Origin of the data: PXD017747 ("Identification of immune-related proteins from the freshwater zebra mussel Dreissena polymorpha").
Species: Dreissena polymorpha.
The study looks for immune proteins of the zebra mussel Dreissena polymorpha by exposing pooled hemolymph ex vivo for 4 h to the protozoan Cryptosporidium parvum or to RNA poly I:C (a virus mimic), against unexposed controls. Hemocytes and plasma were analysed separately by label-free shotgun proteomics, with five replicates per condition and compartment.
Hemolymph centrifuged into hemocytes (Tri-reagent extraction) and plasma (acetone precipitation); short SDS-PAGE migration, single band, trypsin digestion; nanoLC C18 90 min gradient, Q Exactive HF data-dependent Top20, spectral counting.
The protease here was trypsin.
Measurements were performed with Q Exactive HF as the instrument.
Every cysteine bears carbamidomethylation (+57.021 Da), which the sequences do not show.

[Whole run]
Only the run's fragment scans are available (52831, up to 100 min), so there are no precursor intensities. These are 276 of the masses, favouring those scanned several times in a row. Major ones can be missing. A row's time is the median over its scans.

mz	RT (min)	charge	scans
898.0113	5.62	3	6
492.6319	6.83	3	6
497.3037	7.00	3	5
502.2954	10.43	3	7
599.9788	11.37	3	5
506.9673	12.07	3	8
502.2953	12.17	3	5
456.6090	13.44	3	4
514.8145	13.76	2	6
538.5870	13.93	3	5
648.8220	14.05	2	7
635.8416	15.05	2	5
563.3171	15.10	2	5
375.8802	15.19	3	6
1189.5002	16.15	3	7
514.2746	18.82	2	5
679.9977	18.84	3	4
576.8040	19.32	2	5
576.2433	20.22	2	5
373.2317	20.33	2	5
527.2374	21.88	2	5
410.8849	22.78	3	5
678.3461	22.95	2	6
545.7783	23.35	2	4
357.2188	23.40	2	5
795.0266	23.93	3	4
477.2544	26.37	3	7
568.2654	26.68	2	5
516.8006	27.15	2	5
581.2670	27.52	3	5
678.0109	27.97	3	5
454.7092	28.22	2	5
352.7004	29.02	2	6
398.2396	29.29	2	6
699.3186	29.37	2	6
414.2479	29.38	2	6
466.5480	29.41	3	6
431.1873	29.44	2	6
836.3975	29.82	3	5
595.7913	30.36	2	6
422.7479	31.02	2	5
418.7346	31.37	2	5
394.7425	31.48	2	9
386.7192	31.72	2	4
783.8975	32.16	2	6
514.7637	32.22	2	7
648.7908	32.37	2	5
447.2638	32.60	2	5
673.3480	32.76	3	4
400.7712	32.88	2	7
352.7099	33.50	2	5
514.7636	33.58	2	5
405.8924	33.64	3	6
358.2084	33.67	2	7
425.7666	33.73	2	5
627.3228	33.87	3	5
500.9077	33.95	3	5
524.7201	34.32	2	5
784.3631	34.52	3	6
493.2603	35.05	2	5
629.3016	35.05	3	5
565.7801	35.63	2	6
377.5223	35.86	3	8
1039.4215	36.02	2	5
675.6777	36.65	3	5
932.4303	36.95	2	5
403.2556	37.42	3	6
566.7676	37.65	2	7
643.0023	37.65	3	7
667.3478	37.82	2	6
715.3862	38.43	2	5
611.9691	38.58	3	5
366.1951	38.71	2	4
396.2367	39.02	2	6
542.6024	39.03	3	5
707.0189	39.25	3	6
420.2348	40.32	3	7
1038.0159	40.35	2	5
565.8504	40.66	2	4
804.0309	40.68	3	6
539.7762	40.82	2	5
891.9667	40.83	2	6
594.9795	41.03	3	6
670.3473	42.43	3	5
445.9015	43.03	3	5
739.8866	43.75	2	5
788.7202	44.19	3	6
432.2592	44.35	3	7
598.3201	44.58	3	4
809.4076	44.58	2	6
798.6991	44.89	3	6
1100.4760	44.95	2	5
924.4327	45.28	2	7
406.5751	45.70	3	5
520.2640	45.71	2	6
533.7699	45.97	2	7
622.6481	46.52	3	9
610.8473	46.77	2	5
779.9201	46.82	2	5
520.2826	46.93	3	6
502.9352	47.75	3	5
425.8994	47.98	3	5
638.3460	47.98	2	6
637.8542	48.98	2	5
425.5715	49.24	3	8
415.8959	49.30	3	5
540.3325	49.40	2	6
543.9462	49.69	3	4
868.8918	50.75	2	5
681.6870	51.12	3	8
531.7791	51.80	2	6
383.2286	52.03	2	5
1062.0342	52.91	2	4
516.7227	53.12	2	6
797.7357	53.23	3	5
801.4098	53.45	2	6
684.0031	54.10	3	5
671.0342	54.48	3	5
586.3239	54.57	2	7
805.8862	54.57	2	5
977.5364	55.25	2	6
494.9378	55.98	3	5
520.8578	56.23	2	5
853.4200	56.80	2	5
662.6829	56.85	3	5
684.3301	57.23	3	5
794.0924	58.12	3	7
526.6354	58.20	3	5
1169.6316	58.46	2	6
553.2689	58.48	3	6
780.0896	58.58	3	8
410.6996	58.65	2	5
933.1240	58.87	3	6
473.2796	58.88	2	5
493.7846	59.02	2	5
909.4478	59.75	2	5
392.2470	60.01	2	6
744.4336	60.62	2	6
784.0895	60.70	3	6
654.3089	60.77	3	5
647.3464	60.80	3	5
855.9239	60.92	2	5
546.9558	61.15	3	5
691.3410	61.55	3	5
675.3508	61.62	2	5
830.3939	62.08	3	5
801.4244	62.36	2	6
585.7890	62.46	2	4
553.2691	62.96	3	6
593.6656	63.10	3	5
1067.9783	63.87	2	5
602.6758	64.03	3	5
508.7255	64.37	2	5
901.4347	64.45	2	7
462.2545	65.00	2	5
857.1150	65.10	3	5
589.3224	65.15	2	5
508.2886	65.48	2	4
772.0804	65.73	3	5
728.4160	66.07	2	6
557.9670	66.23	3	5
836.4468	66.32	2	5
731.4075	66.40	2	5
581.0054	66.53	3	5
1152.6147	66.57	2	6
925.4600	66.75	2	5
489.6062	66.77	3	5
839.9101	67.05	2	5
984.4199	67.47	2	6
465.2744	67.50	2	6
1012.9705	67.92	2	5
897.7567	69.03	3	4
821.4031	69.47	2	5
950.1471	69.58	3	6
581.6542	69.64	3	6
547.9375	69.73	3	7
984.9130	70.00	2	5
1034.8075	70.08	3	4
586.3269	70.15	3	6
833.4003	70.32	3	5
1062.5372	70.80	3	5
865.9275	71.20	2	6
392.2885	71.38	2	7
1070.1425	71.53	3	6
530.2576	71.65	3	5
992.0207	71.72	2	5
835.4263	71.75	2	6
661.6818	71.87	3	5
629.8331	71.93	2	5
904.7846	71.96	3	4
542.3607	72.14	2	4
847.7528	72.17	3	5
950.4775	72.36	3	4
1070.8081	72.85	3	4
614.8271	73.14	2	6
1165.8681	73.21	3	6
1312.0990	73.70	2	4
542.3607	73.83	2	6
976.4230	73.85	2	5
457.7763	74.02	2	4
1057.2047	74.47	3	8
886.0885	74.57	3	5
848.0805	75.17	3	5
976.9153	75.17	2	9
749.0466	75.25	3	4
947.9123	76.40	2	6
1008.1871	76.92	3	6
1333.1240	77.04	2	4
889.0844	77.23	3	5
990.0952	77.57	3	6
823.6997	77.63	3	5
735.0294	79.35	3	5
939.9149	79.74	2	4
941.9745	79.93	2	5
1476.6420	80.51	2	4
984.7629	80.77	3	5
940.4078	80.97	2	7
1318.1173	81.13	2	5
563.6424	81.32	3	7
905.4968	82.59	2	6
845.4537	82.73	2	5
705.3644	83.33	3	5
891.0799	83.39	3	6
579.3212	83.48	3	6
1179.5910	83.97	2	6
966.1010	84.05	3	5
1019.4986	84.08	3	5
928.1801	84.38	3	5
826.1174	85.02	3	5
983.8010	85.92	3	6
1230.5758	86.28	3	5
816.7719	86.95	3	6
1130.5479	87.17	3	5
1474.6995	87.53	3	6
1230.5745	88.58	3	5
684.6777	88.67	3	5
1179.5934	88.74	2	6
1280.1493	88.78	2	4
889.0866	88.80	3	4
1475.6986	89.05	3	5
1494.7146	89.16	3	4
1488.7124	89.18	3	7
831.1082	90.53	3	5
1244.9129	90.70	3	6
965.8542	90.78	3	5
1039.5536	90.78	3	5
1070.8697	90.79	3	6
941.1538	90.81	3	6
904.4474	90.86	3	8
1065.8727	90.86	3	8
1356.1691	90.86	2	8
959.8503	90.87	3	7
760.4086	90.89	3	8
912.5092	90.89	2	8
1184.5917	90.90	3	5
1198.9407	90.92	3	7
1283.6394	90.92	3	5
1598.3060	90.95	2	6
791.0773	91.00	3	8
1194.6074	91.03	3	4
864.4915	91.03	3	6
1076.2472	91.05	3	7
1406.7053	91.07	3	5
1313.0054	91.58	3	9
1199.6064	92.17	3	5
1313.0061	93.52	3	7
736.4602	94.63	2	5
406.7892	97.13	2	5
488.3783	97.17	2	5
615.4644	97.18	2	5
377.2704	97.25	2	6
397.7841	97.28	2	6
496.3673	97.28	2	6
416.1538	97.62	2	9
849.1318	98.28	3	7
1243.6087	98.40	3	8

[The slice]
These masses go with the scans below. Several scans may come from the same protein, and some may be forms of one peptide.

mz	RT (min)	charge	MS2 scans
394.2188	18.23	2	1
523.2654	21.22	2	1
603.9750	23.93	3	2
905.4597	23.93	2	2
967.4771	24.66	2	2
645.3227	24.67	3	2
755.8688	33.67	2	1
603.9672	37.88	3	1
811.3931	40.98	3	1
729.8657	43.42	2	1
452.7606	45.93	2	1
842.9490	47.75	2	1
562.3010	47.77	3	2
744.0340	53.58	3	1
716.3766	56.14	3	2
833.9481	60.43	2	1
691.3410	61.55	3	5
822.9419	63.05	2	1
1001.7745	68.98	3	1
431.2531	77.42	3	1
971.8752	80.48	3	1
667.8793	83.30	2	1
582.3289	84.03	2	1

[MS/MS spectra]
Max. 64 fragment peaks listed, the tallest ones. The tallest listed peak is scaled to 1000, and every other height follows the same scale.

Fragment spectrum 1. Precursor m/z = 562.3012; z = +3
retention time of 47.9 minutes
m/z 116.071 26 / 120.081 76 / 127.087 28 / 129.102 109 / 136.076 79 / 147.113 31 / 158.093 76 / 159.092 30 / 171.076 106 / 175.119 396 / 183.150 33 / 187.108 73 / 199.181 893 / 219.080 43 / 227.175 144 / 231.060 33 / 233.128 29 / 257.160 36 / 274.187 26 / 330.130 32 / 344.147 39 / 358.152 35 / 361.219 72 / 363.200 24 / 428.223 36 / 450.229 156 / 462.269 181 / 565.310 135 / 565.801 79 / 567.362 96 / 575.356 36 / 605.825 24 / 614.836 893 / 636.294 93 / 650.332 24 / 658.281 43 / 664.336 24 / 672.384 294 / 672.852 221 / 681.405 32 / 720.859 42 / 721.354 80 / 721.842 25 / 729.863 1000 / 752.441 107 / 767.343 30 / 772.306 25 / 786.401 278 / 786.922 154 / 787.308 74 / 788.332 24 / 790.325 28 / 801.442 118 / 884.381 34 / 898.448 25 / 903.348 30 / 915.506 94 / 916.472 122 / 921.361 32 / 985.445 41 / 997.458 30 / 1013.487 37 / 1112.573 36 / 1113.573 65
Peak labels: y1 +R at 175.119; y2 +V at 274.187; y3 +S at 361.219; y4 +T at 462.269; y5 +I at 575.356; y7 +EP at 801.442; y8 +D at 916.472; y10 2+ +GR at 565.310; y11 2+ +V at 614.836; y13 2+ +DD at 729.863; y14 2+ +I at 786.401; b2 +LI at 227.175; b9 at 1013.487; y1-NH3 at 158.093; y2-NH3 at 257.160; y8-NH3 2+ at 450.229; y10-NH3 at 1112.573; y11-H2O 2+ at 605.825; y13-H2O 2+ at 720.859; y13-NH3 2+ at 721.354; a2 at 199.181; internal SV at 187.108; internal DD at 231.060; internal DDV at 330.130; internal IDD at 344.147; internal DVGR at 428.223
Plausible peptides: {"LIDDVGRDEPITSVR": "99%"}
Protein: Uncharacterized protein (DPMN_190118, A0A9D4DWR6)

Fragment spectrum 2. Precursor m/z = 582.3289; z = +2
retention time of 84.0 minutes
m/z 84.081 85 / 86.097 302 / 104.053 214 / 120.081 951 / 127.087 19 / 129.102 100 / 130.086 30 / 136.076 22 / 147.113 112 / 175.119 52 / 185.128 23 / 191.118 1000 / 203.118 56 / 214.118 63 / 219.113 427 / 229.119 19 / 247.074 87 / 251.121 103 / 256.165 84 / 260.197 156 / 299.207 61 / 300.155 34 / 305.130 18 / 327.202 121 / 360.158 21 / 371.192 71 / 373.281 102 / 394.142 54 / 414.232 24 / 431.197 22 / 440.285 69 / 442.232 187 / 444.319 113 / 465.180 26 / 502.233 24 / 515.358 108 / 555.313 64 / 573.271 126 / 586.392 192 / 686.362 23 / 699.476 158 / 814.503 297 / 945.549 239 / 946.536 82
Peak labels: y1 +K at 147.113; y2 +L at 260.197; y3 +I at 373.281; y4 +A at 444.319; y5 +A at 515.358; y6 +A at 586.392; y7 +L at 699.476; y8 +D at 814.503; y9 +M at 945.549; b2 +AF at 219.113; b4 +MD at 465.180; y1-H2O at 129.102; y1-NH3 at 130.086; a2 at 191.118; internal LA at 185.128; internal AAA at 214.118; internal DL at 229.119; internal MD at 247.074; internal LAA at 256.165; internal DLA at 300.155; internal LAAA at 327.202; internal MDL at 360.158; internal DLAA at 371.192; internal FMD at 394.142; internal MDLA at 431.197; imm K-NH3 at 84.081; imm L/I at 86.097; imm M at 104.053; imm F at 120.081
Plausible peptides: {"AFMDLAAAILK": "99%"}
Protein: Ras-related protein Rab-10 (DPMN_082337, A0A9D4BHC5)

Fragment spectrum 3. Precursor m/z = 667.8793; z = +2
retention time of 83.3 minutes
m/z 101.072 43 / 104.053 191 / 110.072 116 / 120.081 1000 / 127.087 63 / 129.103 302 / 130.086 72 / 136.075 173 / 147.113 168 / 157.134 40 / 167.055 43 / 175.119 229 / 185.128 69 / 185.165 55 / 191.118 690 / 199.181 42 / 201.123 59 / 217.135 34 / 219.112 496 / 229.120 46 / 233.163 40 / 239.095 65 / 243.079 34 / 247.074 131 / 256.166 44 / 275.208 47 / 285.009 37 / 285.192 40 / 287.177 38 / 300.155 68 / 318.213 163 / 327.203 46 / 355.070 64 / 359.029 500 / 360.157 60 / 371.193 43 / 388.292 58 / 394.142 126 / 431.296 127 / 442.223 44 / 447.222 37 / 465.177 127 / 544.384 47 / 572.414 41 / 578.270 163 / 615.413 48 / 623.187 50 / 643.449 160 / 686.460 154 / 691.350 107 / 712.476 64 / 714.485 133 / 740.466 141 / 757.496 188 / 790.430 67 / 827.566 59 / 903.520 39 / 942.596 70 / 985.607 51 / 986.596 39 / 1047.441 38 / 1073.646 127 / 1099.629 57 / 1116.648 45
Compared with scan 2, this peptide measures about 171.10 Da heavier. Shared peaks include scan 2's b2, b4 and y1. Moved by the same mass: scan 2's y2 to 431.296 (y3 here), y3 to 544.384 (y4 here), y4 to 615.413 (y5 here), y5 to 686.460 (y6 here), y6 to 757.496 (y7 here).
Peak labels: y1 +K at 147.113; y2 +K(carb) at 318.213; y3 +L at 431.296; y4 +I at 544.384; y5 +A at 615.413; y6 +A at 686.460; y7 +A at 757.496; y9 +DL at 985.607; y10 +M at 1116.648; b2 +AF at 219.112; b4 +MD at 465.177; b5 +L at 578.270; y1-H2O at 129.103; y1-NH3 at 130.086; y7-NH3 at 740.466; y10-NH3 at 1099.629; a2 at 191.118; internal LA-CO at 157.134; internal LA at 185.128; internal DL-CO at 201.123; internal DL at 229.120; internal MD at 247.074; internal LAA at 256.166; internal LK(carb) at 285.192; internal DLA at 300.155; internal LAAA at 327.203; internal MDL at 360.157; internal DLAA at 371.193; internal FMD at 394.142; imm M at 104.053; imm F at 120.081
Plausible peptides: {"AFMDLAAAILK(carb)K": "90%"}
Protein: Ras-related protein Rab-10 (DPMN_082337, A0A9D4BHC5)

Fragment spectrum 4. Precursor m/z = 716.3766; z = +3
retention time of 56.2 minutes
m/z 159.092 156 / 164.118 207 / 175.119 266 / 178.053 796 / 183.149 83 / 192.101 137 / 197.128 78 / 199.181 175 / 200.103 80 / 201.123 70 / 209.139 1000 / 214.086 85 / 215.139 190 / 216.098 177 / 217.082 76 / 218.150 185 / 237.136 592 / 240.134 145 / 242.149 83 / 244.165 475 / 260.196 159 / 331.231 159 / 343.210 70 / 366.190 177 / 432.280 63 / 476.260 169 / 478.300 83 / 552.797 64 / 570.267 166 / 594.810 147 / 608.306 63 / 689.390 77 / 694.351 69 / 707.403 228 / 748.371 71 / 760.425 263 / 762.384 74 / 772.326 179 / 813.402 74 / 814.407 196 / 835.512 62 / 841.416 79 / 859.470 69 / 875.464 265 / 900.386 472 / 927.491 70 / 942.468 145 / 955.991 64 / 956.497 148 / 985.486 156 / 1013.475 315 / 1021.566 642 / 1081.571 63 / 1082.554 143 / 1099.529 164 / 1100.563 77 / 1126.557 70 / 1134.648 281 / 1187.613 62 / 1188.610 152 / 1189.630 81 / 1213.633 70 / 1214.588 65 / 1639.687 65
Peak labels: y2 +LK at 260.196; y3 +A at 331.231; y4 +F at 478.300; y6 +TQ at 707.403; y7 +K at 835.512; y9 +GE at 1021.566; y10 +I at 1134.648; y17 2+ at 955.991; b2 +HV at 237.136; b5 +FGE at 570.267; b7 +SD at 772.326; b8 +Q at 900.386; b9 +L at 1013.475; b10 +I at 1126.557; y6-H2O at 689.390; b3-H2O at 366.190; b14-H2O 2+ at 762.384; a2 at 209.139; internal ES at 217.082; internal QL at 242.149
Plausible peptides: {"HVFGESDQLIGEKTQFALK": "99%"}
Protein: Triosephosphate isomerase (DPMN_130330, A0A9D4H4Y6)

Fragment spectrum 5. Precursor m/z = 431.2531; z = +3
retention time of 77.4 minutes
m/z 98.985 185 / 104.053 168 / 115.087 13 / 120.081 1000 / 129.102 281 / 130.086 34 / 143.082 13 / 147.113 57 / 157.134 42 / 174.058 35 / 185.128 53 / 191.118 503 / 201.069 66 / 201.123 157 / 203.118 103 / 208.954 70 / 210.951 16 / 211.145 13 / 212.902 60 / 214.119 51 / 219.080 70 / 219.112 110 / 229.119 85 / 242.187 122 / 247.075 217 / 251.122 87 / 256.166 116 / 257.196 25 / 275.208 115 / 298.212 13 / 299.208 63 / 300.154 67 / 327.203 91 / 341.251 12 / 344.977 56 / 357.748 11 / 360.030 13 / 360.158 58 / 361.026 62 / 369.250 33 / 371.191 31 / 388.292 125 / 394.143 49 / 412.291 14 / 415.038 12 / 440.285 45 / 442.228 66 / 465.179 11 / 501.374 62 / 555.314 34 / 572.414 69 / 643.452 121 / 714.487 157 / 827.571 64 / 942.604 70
Compared with scan 3, this peptide measures about 43.01 Da lighter. Recurring here: scan 3's b2, b4 and y1. Moved by the same mass: that scan's y2 to 275.208, y3 to 388.292, y4 to 501.374, y5 to 572.414, y6 to 643.452.
Peak labels: y1 +K at 147.113; y2 +K at 275.208; y3 +L at 388.292; y4 +I at 501.374; y5 +A at 572.414; y6 +A at 643.452; y7 +A at 714.487; y7 2+ at 357.748; y8 +L at 827.571; y9 +D at 942.604; b2 +AF at 219.112; b4 +MD at 465.179; y1-H2O at 129.102; y1-NH3 at 130.086; y2-H2O at 257.196; a2 at 191.118; internal AA-CO at 115.087; internal AA at 143.082; internal LA-CO at 157.134; internal LA at 185.128; internal DL-CO at 201.123; internal AAA at 214.119; internal MD-CO at 219.080; internal DL at 229.119; internal LK at 242.187; internal MD at 247.075; internal LAA at 256.166; internal AIL at 298.212; internal DLA at 300.154; internal LAAA at 327.203; internal MDL at 360.158; internal AAIL at 369.250; internal DLAA at 371.191; internal FMD at 394.143; imm M at 104.053; imm F at 120.081
Plausible peptides: {"AFMDLAAAILKK": "99%"}
Protein: Ras-related protein Rab-10 (DPMN_082337, A0A9D4BHC5)

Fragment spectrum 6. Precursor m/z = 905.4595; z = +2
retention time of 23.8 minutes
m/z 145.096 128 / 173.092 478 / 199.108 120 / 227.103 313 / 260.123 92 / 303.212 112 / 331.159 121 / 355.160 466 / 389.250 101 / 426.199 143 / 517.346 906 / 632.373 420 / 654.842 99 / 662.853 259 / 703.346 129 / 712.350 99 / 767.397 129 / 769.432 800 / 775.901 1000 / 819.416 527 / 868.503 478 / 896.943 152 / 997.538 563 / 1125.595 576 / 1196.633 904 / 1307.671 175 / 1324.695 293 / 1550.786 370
Peak labels: y2 +RK at 303.212; y4 +TL at 517.346; y5 +D at 632.373; y6 +H at 769.432; y7 +V at 868.503; y8 +E at 997.538; y9 +Q at 1125.595; y10 +A at 1196.633; y11 +Q at 1324.695; y11 2+ at 662.853; y13 +PE at 1550.786; y13 2+ at 775.901; y14 2+ +S at 819.416; b2 +TA at 173.092; b3 +S at 260.123; y11-NH3 at 1307.671; y13-NH3 2+ at 767.397; a2 at 145.096; precursor-NH3 2+ at 896.943; internal PE-CO at 199.108; internal PE at 227.103; internal PEQ at 355.160; internal PEQA at 426.199
Plausible peptides: {"TASPEQAQEVHDTLRK": "99%"}
Protein: Triosephosphate isomerase (DPMN_130330, A0A9D4H4Y6)

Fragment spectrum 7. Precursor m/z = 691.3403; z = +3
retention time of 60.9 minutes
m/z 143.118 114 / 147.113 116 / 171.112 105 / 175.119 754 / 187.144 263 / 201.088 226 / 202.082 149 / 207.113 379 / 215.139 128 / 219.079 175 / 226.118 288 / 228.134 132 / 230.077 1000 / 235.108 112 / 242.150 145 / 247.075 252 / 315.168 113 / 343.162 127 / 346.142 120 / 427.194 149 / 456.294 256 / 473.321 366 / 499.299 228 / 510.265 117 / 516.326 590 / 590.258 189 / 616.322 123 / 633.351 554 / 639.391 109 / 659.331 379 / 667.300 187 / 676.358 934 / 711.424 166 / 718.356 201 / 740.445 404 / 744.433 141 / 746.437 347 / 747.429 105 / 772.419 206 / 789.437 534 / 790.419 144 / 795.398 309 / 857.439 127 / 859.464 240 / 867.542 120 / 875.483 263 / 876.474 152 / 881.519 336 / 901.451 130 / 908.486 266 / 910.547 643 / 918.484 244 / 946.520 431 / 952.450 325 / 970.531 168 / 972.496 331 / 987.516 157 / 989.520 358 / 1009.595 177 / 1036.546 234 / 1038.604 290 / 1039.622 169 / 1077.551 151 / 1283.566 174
Peak labels: -
Plausible peptides: no peptide assigned

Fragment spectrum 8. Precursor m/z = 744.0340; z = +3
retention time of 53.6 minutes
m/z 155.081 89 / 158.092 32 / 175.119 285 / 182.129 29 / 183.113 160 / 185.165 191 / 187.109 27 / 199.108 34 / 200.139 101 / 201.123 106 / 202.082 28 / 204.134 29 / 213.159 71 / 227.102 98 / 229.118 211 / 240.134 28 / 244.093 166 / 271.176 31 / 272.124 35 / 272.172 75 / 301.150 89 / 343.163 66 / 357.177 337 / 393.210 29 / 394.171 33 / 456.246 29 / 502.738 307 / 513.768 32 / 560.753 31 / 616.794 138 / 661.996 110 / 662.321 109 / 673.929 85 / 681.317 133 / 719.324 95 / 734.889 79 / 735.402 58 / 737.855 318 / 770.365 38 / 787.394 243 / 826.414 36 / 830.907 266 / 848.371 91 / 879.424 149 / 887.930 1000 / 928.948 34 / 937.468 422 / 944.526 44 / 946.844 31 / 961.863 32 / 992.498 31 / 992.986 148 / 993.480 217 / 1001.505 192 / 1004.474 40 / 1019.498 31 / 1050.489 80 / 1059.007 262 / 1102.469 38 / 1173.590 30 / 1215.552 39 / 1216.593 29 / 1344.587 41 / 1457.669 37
Peak labels: y1 +R at 175.119; y6 at 719.324; y7 +E at 848.371; y8 +R at 1004.474; y8 2+ at 502.738; y10 2+ +LD at 616.794; y11 2+ +E at 681.317; y12 2+ +L at 737.855; y13 2+ +V at 787.394; y14 2+ +S at 830.907; y15 2+ +N at 887.930; y16 2+ +V at 937.468; y17 2+ +Q at 1001.505; y18 2+ +D at 1059.007; b2 +ID at 229.118; b3 +Q at 357.177; b4 +V at 456.246; b17 2+ at 992.986; y1-NH3 at 158.092; y9-NH3 at 1102.469; y10-NH3 at 1215.552; y11-NH3 at 1344.587; y12-NH3 at 1457.669; y15-NH3 2+ at 879.424; y16-NH3 2+ at 928.948; y17-H2O 2+ at 992.498; y18-NH3 2+ at 1050.489; b18-H2O 2+ at 1019.498; a2 at 201.123; internal VL-CO at 185.165; internal SV at 187.109; internal NS at 202.082; internal VL at 213.159; internal DQ at 244.093; internal VNS at 301.150; internal DQV at 343.163; b17 2+ isotope at 993.480
Plausible peptides: {"IDQVNSVLELDREGQQCAR": "99%"}
Protein: COP9 signalosome complex subunit 2 (DPMN_048227, A0A9D4I2N8)

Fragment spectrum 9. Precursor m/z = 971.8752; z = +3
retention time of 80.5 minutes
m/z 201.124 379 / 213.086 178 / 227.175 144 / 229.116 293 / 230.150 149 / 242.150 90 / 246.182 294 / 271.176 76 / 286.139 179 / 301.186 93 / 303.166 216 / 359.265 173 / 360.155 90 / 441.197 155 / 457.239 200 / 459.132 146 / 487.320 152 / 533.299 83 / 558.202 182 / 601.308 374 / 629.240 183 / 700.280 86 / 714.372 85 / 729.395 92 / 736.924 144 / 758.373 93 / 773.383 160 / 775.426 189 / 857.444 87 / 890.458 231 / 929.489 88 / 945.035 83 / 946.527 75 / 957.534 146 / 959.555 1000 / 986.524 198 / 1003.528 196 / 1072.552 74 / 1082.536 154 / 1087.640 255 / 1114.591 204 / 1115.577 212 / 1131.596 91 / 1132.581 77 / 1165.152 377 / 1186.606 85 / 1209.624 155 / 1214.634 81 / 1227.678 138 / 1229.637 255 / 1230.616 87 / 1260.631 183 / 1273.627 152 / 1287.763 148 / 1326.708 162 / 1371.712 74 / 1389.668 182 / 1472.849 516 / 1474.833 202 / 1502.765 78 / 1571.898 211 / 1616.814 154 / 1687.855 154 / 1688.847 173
Peak labels: y2 +VK at 246.182; y3 +I at 359.265; y4 +Q at 487.320; y8 at 959.555; y9 +K at 1087.640; y11 +SL at 1287.763; y14 +GGA at 1472.849; y14 2+ at 736.924; y15 +V at 1571.898; y18 2+ +GFL at 945.035; y22 2+ at 1165.152; b2 +DL at 229.116; b3 +G at 286.139; b4 +K(carb) at 457.239; b10 at 1082.536; b11 +F at 1229.637; b17 2+ at 857.444; a2 at 201.124; internal PD at 213.086; internal IQ at 242.150; internal PDF at 360.155; internal PDID at 441.197
Plausible peptides: {"DLGK(carb)KPDIDGFLVGGASLKPDFIQIVK": "85%"}
Protein: Triosephosphate isomerase (DPMN_130330, A0A9D4H4Y6)

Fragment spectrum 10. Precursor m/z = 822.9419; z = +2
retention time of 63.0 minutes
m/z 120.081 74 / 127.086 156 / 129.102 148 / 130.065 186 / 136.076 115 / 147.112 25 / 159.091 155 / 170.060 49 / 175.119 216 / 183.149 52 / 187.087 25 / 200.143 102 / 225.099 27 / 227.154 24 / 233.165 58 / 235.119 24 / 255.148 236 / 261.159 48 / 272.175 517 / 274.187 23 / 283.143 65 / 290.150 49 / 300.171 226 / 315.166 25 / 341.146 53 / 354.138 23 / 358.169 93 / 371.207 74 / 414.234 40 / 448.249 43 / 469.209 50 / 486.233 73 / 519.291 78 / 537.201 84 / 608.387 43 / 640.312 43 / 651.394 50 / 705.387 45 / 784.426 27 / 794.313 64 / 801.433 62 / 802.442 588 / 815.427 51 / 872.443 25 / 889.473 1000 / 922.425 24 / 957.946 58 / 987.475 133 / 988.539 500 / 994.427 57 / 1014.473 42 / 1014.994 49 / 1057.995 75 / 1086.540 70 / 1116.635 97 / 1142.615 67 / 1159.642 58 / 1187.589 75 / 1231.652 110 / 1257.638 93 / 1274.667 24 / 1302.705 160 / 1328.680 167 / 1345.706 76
Peak labels: y1 +R at 175.119; y2 +V at 274.187; y4 +SS at 448.249; y5 +A at 519.291; y7 +SV at 705.387; y8 +P at 802.442; y9 +S at 889.473; y10 +V at 988.539; y11 +K(carb) at 1159.642; y12 +D at 1274.667; y13 +A at 1345.706; b2 +WL at 300.171; b3 +A at 371.207; b4 +D at 486.233; y8-H2O at 784.426; y9-NH3 at 872.443; y11-NH3 at 1142.615; y12-NH3 at 1257.638; y13-NH3 at 1328.680; b5-NH3 at 640.312; a2 at 272.175; internal ADK(carb) at 358.169; imm W at 159.091
Plausible peptides: {"WLADK(carb)VSPSVASSVR": "90%"}
Protein: Triosephosphate isomerase (DPMN_130330, A0A9D4H4Y6)

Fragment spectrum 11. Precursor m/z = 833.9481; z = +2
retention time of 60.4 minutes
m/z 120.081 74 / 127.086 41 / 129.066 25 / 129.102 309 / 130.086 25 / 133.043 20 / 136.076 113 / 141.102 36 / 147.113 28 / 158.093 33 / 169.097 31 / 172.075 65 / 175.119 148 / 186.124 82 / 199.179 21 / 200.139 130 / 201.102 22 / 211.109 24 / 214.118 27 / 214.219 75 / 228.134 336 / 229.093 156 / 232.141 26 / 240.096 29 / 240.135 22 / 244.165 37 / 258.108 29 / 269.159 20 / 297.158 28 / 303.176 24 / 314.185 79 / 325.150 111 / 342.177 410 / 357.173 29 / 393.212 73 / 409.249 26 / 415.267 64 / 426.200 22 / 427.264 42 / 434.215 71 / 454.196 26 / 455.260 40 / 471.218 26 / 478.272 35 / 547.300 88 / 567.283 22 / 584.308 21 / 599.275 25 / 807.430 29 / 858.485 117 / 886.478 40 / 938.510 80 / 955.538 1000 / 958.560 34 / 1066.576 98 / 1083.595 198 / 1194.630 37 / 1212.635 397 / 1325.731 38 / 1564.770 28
Peak labels: y1 +R at 175.119; y2 +Q at 303.176; y3 +M at 434.215; y4 +I at 547.300; y7 +PTI at 858.485; y8 +P at 955.538; y8 2+ at 478.272; y9 +Q at 1083.595; y10 +E at 1212.635; y11 +I at 1325.731; b2 +IN at 228.134; b3 +N at 342.177; b4 +I at 455.260; b5 +E at 584.308; y1-NH3 at 158.093; y8-NH3 at 938.510; y9-NH3 at 1066.576; y10-H2O at 1194.630; b2-NH3 at 211.109; b3-NH3 at 325.150; a2 at 200.139; a3 at 314.185; a4 at 427.264; internal NN at 229.093; internal EQ-H2O at 240.096; internal EQ at 258.108; internal NIE at 357.173; internal NNIE at 471.218
Plausible peptides: {"INNIEQPPTIIMQR": "99%"}
Protein: Uncharacterized protein (DPMN_190118, A0A9D4DWR6)

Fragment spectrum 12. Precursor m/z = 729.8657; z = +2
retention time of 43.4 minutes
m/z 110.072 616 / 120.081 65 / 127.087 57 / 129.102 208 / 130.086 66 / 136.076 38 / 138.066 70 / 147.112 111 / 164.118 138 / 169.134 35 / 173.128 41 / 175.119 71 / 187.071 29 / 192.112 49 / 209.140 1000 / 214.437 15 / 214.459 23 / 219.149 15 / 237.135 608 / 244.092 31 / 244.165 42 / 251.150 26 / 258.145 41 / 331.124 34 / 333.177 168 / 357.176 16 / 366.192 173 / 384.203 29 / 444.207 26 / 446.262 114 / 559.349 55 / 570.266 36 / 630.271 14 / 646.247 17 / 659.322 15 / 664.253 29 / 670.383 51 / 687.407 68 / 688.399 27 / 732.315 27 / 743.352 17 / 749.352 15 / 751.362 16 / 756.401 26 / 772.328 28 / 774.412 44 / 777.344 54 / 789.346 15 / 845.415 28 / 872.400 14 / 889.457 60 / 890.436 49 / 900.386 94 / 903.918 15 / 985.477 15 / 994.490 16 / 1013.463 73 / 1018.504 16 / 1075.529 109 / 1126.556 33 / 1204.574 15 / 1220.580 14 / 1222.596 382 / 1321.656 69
Relative to scan 4, the neutral mass is about 688.39 Da lighter. The peaks in common include that scan's b2, b5, b7, b8, b9 and b10. Moved by the same mass: scan 4's y9 to 333.177 (y3 here), y10 to 446.262 (y4 here).
Peak labels: y1 +K at 147.112; y3 +GE at 333.177; y4 +I at 446.262; y5 +L at 559.349; y6 +Q at 687.407; y8 +SD at 889.457; y9 +E at 1018.504; y10 +G at 1075.529; y11 +F at 1222.596; y12 +V at 1321.656; b2 +HV at 237.135; b3 +F at 384.203; b5 +GE at 570.266; b7 +SD at 772.328; b8 +Q at 900.386; b9 +L at 1013.463; b10 +I at 1126.556; y1-H2O at 129.102; y1-NH3 at 130.086; y2-H2O at 258.145; y6-NH3 at 670.383; y11-H2O at 1204.574; b3-H2O at 366.192; a2 at 209.140; a9 at 985.477; internal GE at 187.071; internal DQ at 244.092; internal SDQ at 331.124; internal DQL at 357.176; internal SDQL at 444.207; imm H at 110.072; imm F at 120.081
Plausible peptides: {"HVFGESDQLIGEK": "99%"}
Protein: Triosephosphate isomerase (DPMN_130330, A0A9D4H4Y6)

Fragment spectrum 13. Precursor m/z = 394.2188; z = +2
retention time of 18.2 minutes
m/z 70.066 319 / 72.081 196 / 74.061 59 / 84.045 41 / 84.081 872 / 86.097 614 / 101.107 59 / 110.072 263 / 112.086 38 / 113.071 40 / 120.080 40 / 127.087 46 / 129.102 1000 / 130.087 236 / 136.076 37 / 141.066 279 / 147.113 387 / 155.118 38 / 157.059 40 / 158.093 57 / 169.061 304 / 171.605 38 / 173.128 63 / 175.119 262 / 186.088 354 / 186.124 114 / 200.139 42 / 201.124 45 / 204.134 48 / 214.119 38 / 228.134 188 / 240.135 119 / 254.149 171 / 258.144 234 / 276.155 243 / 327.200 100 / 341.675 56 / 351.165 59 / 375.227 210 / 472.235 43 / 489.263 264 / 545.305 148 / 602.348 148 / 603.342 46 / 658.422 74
Peak labels: y1 +K at 147.113; y2 +E at 276.155; y3 +V at 375.227; y4 +N at 489.263; y5 +I at 602.348; b2 +AN at 186.088; y1-H2O at 129.102; y1-NH3 at 130.087; y2-H2O at 258.144; y4-NH3 at 472.235; b2-NH3 at 169.061; a2 at 158.093; internal NV-CO at 186.124; internal NI-CO at 200.139; internal NV at 214.119; internal NI at 228.134; internal INV at 327.200; imm V at 72.081; imm E-H2O at 84.045; imm K-NH3 at 84.081; imm L/I at 86.097; imm K at 101.107
Plausible peptides: {"ANINVEK": "90%"}
Protein: Ras-related protein Rab-10 (DPMN_082337, A0A9D4BHC5)

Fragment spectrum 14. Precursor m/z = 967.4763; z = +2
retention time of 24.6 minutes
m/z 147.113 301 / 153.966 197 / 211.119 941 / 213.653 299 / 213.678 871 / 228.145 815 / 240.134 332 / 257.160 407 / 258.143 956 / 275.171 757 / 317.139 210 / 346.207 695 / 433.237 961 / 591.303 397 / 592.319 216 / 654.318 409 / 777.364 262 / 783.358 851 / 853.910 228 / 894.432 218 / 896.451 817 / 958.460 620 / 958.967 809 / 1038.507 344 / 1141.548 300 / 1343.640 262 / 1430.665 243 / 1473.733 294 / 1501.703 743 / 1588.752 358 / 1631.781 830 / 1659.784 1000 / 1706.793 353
Peak labels: y1 +K at 147.113; y2 +Q at 275.171; y3 +A at 346.207; y4 +S at 433.237; y6 +SA at 591.303; y11 at 1038.507; y17 at 1706.793; y17 2+ at 853.910; b2 +AR at 228.145; b6 at 654.318; b7 +E at 783.358; b8 +I at 896.451; b11 +GST at 1141.548; b13 +TT at 1343.640; b14 +S at 1430.665; b15 +A at 1501.703; b16 +S at 1588.752; b17 +A at 1659.784; b18 2+ +Q at 894.432; y2-H2O at 257.160; y2-NH3 at 258.143; b2-NH3 at 211.119; a17 at 1631.781; precursor-H2O 2+ at 958.460; precursor-NH3 2+ at 958.967
Plausible peptides: {"ARPEAEEIGSTTTSASAQK": "99%"}
Protein: Signal peptidase complex subunit 1 (DPMN_119604, A0A9D4JS31)

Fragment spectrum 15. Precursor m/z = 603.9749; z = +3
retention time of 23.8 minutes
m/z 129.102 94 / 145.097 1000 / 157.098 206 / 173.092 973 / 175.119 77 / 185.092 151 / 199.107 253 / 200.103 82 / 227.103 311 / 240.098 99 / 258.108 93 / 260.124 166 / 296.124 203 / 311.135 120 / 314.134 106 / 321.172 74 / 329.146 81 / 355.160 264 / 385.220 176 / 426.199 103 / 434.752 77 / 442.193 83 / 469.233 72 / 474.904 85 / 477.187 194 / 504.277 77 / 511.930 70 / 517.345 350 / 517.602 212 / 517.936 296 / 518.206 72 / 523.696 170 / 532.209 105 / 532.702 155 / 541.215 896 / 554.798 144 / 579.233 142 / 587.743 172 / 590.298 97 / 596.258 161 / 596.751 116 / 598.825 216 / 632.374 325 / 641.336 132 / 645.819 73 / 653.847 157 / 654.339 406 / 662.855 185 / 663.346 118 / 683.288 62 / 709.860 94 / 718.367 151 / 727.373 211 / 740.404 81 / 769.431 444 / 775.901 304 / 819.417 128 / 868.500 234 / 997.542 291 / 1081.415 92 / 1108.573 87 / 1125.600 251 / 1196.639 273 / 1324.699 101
The same neutral mass as scan 6, at another charge and at about the same time. The peaks in common include that scan's y7, y8, y9, y10, y11, y11 2+, y13 2+ and y14 2+.
Peak labels: y4 at 517.345; y5 +D at 632.374; y6 +H at 769.431; y6 2+ at 385.220; y7 +V at 868.500; y7 2+ at 434.752; y8 +E at 997.542; y9 +Q at 1125.600; y10 +A at 1196.639; y10 2+ at 598.825; y11 +Q at 1324.699; y11 2+ at 662.855; y12 2+ +E at 727.373; y13 2+ +P at 775.901; y13 3+ at 517.602; y14 2+ +S at 819.417; b2 +TA at 173.092; b3 +S at 260.124; y1-H2O at 129.102; y9-NH3 at 1108.573; y11-H2O 2+ at 653.847; y11-NH3 2+ at 654.339; y12-H2O 2+ at 718.367; a2 at 145.097; internal SP-CO at 157.098; internal SP at 185.092; internal PE-CO at 199.107; internal QA at 200.103; internal PE at 227.103; internal EQ-H2O at 240.098; internal EQ at 258.108; internal SPE-H2O at 296.124; internal EQA-H2O at 311.135; internal SPE at 314.134; internal EQA at 329.146; internal PEQ at 355.160; internal PEQA at 426.199; internal SPEQ at 442.193; y13 3+ isotope at 517.936
Plausible peptides: {"TASPEQAQEVHDTLRK": "99%"}
Protein: Triosephosphate isomerase (DPMN_130330, A0A9D4H4Y6)

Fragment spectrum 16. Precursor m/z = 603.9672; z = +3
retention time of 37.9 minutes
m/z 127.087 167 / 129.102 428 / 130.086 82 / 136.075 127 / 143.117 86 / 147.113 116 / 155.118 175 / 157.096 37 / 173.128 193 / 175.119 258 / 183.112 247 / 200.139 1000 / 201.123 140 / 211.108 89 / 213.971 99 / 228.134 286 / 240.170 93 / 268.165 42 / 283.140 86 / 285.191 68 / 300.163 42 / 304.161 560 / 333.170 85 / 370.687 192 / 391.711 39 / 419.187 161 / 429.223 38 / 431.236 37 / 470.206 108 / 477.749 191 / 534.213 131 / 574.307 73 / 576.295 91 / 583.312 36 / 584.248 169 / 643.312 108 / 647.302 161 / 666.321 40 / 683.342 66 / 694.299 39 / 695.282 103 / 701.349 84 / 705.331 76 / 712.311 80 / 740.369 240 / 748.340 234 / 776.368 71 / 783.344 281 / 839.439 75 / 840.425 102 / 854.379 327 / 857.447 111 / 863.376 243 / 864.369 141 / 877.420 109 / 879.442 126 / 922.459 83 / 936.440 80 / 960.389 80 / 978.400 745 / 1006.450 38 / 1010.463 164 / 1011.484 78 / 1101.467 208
Peak labels: y1 +K at 147.113; y3 +CY at 470.206; y4 +N at 584.248; y5 +Q at 712.311; y6 +A at 783.344; y7 +A at 854.379; y9 +GV at 1010.463; b2 +QK(carb) at 300.163; b6 at 701.349; b8 +VG at 857.447; b8 2+ at 429.223; y1-H2O at 129.102; y1-NH3 at 130.086; y5-NH3 at 695.282; b2-NH3 at 283.140; b6-H2O at 683.342; b7-H2O 2+ at 391.711; b8-H2O at 839.439; b8-NH3 at 840.425; internal GVA at 228.134; imm Y at 136.075
Plausible peptides: {"QK(carb)VNTSVGVAAQNCYK": "60%", "(carb)-QKVNTSVGVAAQNCYK": "30%"}
Protein: Triosephosphate isomerase (DPMN_130330, A0A9D4H4Y6)

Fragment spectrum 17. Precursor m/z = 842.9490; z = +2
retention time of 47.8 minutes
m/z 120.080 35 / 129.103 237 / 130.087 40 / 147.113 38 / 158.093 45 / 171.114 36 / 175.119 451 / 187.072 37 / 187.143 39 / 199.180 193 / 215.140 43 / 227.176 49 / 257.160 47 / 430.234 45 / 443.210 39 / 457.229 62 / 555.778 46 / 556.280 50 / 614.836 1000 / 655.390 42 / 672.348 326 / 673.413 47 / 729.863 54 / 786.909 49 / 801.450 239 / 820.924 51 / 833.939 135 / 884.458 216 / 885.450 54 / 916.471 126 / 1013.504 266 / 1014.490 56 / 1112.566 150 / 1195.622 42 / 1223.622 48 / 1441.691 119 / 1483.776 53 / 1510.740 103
Same neutral mass as scan 1, in a different charge state and at about the same time. Shared peaks include that scan's b2, b9, y1, y7, y8, y11 2+ and y13 2+.
Peak labels: y1 +R at 175.119; y7 at 801.450; y8 +D at 916.471; y11 2+ +VGR at 614.836; y12 2+ +D at 672.348; y13 2+ +D at 729.863; b2 +LI at 227.176; b4 +DD at 457.229; b8 at 884.458; b9 +E at 1013.504; b10 2+ +P at 555.778; b11 +I at 1223.622; y1-NH3 at 158.093; y2-NH3 at 257.160; y10-NH3 at 1112.566; y13-NH3 at 1441.691; a2 at 199.180; precursor-H2O 2+ at 833.939; internal IT-CO at 187.143; internal IT at 215.140; internal IDDV at 443.210; b10 2+ isotope at 556.280
Plausible peptides: {"LIDDVGRDEPITSVR": "99%"}
Protein: Uncharacterized protein (DPMN_190118, A0A9D4DWR6)

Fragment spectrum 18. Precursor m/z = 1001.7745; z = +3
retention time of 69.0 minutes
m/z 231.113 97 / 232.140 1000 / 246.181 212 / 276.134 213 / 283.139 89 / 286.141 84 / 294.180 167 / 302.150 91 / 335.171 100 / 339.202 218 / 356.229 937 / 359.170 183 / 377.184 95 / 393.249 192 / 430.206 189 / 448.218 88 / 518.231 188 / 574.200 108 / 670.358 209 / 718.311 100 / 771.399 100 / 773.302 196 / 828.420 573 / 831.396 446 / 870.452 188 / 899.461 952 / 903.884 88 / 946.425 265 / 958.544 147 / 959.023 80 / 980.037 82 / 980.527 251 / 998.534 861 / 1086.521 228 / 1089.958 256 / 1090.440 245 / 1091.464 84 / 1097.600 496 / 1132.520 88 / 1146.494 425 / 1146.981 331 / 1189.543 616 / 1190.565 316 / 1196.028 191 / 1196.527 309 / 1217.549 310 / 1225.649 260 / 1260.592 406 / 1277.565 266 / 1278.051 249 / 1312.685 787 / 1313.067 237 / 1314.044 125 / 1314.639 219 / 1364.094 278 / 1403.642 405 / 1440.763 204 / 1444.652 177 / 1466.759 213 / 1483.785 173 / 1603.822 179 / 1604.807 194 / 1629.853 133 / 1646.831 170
Peak labels: -
Plausible peptides: none found

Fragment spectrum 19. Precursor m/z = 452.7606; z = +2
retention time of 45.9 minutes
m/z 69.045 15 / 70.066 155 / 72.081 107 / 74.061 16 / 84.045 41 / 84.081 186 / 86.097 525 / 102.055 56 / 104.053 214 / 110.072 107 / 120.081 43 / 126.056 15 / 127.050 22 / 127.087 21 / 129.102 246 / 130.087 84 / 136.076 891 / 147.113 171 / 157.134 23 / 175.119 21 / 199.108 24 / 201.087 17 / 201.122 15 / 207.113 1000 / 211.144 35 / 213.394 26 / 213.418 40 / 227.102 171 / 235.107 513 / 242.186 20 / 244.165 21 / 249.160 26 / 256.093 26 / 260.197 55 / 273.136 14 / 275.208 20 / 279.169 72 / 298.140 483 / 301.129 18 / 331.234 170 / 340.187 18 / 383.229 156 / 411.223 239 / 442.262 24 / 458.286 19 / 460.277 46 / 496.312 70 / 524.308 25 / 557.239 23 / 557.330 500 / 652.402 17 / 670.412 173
Peak labels: y1 +K at 147.113; y2 +I at 260.197; y3 +A at 331.234; y4 +E at 460.277; y5 +P at 557.330; y5 2+ at 279.169; y6 +L at 670.412; b2 +AY at 235.107; y1-H2O at 129.102; y1-NH3 at 130.087; y2-H2O at 242.186; y4-H2O at 442.262; y6-H2O at 652.402; a2 at 207.113; internal PE-CO at 199.108; internal EA at 201.087; internal LP at 211.144; internal PE at 227.102; internal PEA at 298.140; internal LPE at 340.187; internal LPEA at 411.223; imm P at 70.066; imm E-H2O at 84.045; imm K-NH3 at 84.081; imm L/I at 86.097; imm E at 102.055; imm Y at 136.076
Plausible peptides: {"AYLPEAIK": "99%"}
Protein: Signal peptidase complex subunit 1 (DPMN_119604, A0A9D4JS31)

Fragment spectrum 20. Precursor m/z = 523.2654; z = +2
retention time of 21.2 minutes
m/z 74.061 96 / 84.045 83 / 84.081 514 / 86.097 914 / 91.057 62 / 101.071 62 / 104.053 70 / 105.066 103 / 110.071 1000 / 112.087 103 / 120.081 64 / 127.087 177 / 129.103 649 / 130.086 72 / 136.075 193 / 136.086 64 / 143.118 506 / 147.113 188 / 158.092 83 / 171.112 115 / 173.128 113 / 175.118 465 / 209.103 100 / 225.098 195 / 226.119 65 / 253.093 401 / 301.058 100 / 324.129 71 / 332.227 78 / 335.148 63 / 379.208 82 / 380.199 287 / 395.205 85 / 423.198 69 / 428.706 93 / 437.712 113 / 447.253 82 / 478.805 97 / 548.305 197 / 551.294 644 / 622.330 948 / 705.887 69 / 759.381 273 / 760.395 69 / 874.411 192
Peak labels: y1 +R at 175.118; y3 +FG at 379.208; y5 +TA at 551.294; y6 +A at 622.330; y7 +H at 759.381; y7 2+ at 380.199; y8 +D at 874.411; y8 2+ at 437.712; b2 +AV at 171.112; b4 +DH at 423.198; y1-NH3 at 158.092; y8-H2O 2+ at 428.706; a2 at 143.118; a4 at 395.205; internal HA at 209.103; internal DH-CO at 225.098; internal DH at 253.093; internal DHA at 324.129; imm T at 74.061; imm H at 110.071; imm R-NH3 at 112.087; imm F at 120.081
Plausible peptides: {"AVDHATAFGR via the M+1 peak": "99%"}
Protein: VOC domain-containing protein (DPMN_010722, A0A9D4RZC1)

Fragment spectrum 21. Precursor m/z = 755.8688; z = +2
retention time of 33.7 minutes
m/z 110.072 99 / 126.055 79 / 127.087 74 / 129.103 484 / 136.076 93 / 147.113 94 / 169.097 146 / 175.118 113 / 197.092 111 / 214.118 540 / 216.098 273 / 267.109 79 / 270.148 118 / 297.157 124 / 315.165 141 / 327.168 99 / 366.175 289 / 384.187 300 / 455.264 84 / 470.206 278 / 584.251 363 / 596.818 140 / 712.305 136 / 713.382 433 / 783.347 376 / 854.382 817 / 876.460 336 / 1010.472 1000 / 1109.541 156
Peak labels: y1 +K at 147.113; y3 +CY at 470.206; y4 +N at 584.251; y5 +Q at 712.305; y6 +A at 783.347; y7 +A at 854.382; y9 +GV at 1010.472; y10 +V at 1109.541; b2 +VN at 214.118; b3 +T at 315.165; y1-H2O at 129.103; b2-NH3 at 197.092; b3-H2O at 297.157; b4-H2O at 384.187; internal NT at 216.098; imm Y at 136.076
Plausible peptides: {"VNTSVGVAAQNCYK": "99%"}
Protein: Triosephosphate isomerase (DPMN_130330, A0A9D4H4Y6)

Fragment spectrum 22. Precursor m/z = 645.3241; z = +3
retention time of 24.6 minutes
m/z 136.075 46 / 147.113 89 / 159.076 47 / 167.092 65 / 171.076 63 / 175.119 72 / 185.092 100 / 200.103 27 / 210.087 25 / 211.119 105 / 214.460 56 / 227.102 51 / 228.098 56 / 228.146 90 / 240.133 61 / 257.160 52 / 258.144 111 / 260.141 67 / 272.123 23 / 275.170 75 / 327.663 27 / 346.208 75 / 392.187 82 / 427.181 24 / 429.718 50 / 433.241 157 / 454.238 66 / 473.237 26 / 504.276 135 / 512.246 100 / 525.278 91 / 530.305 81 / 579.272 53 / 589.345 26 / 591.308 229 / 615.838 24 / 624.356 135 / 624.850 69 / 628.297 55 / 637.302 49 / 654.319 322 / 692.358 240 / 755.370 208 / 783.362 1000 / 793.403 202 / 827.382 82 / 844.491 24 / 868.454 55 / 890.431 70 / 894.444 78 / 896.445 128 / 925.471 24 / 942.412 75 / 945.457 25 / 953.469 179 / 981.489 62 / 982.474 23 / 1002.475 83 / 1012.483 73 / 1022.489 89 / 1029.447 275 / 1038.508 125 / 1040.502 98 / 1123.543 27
Same neutral mass as scan 14, at another charge and at about the same time. Recurring here: that scan's b7, b8, y1, y2, y3, y4, y6 and y11.
Peak labels: y1 +K at 147.113; y2 +Q at 275.170; y3 +A at 346.208; y4 +S at 433.241; y5 +A at 504.276; y6 +S at 591.308; y7 +T at 692.358; y8 +T at 793.403; y9 +T at 894.444; y10 +S at 981.489; y11 +G at 1038.508; b2 +AR at 228.146; b4 +PE at 454.238; b5 +A at 525.278; b6 +E at 654.319; b6 2+ at 327.663; b7 +E at 783.362; b7 2+ at 392.187; b8 +I at 896.445; b9 +G at 953.469; b10 +S at 1040.502; y2-H2O at 257.160; y2-NH3 at 258.144; b2-NH3 at 211.119; b10-H2O at 1022.489; b10-NH3 2+ at 512.246; b11-H2O at 1123.543; a7 at 755.370; a8 at 868.454; a9 at 925.471; internal SA at 159.076; internal AQ at 200.103; internal PE at 227.102; internal PEAE at 427.181
Plausible peptides: {"ARPEAEEIGSTTTSASAQK": "90%"}
Protein: Signal peptidase complex subunit 1 (DPMN_119604, A0A9D4JS31)

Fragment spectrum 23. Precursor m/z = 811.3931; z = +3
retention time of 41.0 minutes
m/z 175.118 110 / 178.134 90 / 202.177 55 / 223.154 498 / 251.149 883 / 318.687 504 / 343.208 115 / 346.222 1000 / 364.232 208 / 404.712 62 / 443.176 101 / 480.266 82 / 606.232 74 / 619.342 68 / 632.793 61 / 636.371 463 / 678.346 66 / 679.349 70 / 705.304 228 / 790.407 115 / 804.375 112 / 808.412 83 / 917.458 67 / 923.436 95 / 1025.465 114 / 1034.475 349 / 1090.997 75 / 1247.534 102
Peak labels: y1 +R at 175.118; y3 +PA at 343.208; y5 +HR at 636.371; y5 2+ at 318.687; y7 +GD at 808.412; y7 2+ at 404.712; y8 +D at 923.436; y11 2+ +PED at 632.793; y18 2+ at 1034.475; y19 2+ +L at 1090.997; b2 +HL at 251.149; b3 +L at 364.232; y5-NH3 at 619.342; y7-H2O at 790.407; y11-NH3 at 1247.534; y14-H2O 2+ at 804.375; y18-H2O 2+ at 1025.465; b3-H2O at 346.222; a2 at 223.154; internal PSEE at 443.176; internal PSEEYV at 705.304
Plausible peptides: {"HLLPSEEYVVPEDDGDHRPAR via the M+1 peak": "90%"}
Protein: Acetyl-coenzyme A synthetase (DPMN_081476, A0A9D3Y8W3)

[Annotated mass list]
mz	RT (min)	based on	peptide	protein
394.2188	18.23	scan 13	ANINVEK	Ras-related protein Rab-10 (A0A9D4BHC5)
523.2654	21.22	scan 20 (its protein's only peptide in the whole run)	AVDHATAFGR via the M+1 peak	VOC domain-containing protein (A0A9D4RZC1) (rests on one peptide)
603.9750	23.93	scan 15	TASPEQAQEVHDTLRK	Triosephosphate isomerase (A0A9D4H4Y6)
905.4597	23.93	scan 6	TASPEQAQEVHDTLRK	Triosephosphate isomerase (A0A9D4H4Y6)
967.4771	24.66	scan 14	ARPEAEEIGSTTTSASAQK	Signal peptidase complex subunit 1 (A0A9D4JS31)
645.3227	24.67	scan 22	ARPEAEEIGSTTTSASAQK	Signal peptidase complex subunit 1 (A0A9D4JS31)
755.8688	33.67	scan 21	VNTSVGVAAQNCYK	Triosephosphate isomerase (A0A9D4H4Y6)
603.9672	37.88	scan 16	QK(carb)VNTSVGVAAQNCYK (site uncertain)	Triosephosphate isomerase (A0A9D4H4Y6)
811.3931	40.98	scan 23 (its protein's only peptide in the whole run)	HLLPSEEYVVPEDDGDHRPAR via the M+1 peak	Acetyl-coenzyme A synthetase (A0A9D3Y8W3) (rests on one peptide)
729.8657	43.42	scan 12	HVFGESDQLIGEK	Triosephosphate isomerase (A0A9D4H4Y6)
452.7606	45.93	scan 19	AYLPEAIK	Signal peptidase complex subunit 1 (A0A9D4JS31)
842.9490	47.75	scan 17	LIDDVGRDEPITSVR	Uncharacterized protein (A0A9D4DWR6)
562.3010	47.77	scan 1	LIDDVGRDEPITSVR	Uncharacterized protein (A0A9D4DWR6)
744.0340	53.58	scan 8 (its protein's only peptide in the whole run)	IDQVNSVLELDREGQQCAR	COP9 signalosome complex subunit 2 (A0A9D4I2N8) (rests on one peptide)
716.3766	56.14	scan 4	HVFGESDQLIGEKTQFALK	Triosephosphate isomerase (A0A9D4H4Y6)
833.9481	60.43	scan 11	INNIEQPPTIIMQR	Uncharacterized protein (A0A9D4DWR6)
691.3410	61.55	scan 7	unlabelled	-
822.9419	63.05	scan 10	WLADK(carb)VSPSVASSVR	Triosephosphate isomerase (A0A9D4H4Y6)
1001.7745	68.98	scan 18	unlabelled	-
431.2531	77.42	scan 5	AFMDLAAAILKK	Ras-related protein Rab-10 (A0A9D4BHC5)
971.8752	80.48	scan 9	DLGK(carb)KPDIDGFLVGGASLKPDFIQIVK	Triosephosphate isomerase (A0A9D4H4Y6)
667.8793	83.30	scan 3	AFMDLAAAILK(carb)K	Ras-related protein Rab-10 (A0A9D4BHC5)
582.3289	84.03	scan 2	AFMDLAAAILK	Ras-related protein Rab-10 (A0A9D4BHC5)

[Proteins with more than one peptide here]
- Scans 1, 11 and 17: 2 peptides of Uncharacterized protein (DPMN_190118, A0A9D4DWR6). These scans cover residues 29-43 and 82-95 of its 178 residues.
- Scans 2, 3, 5 and 13: 3 peptides of Ras-related protein Rab-10 (DPMN_082337, A0A9D4BHC5). These scans cover residues 155-173 of its 199 residues.
- Scans 4, 6, 9, 10, 12, 15, 16 and 21: 7 peptides of Triosephosphate isomerase (DPMN_130330, A0A9D4H4Y6). These scans cover residues 54-69, 101-119, 178-208 and 222-248 of its 251 residues.
- Scans 14, 19 and 22: 2 peptides of Signal peptidase complex subunit 1 (DPMN_119604, A0A9D4JS31). These scans cover residues 5-12 and 86-104 of its 109 residues.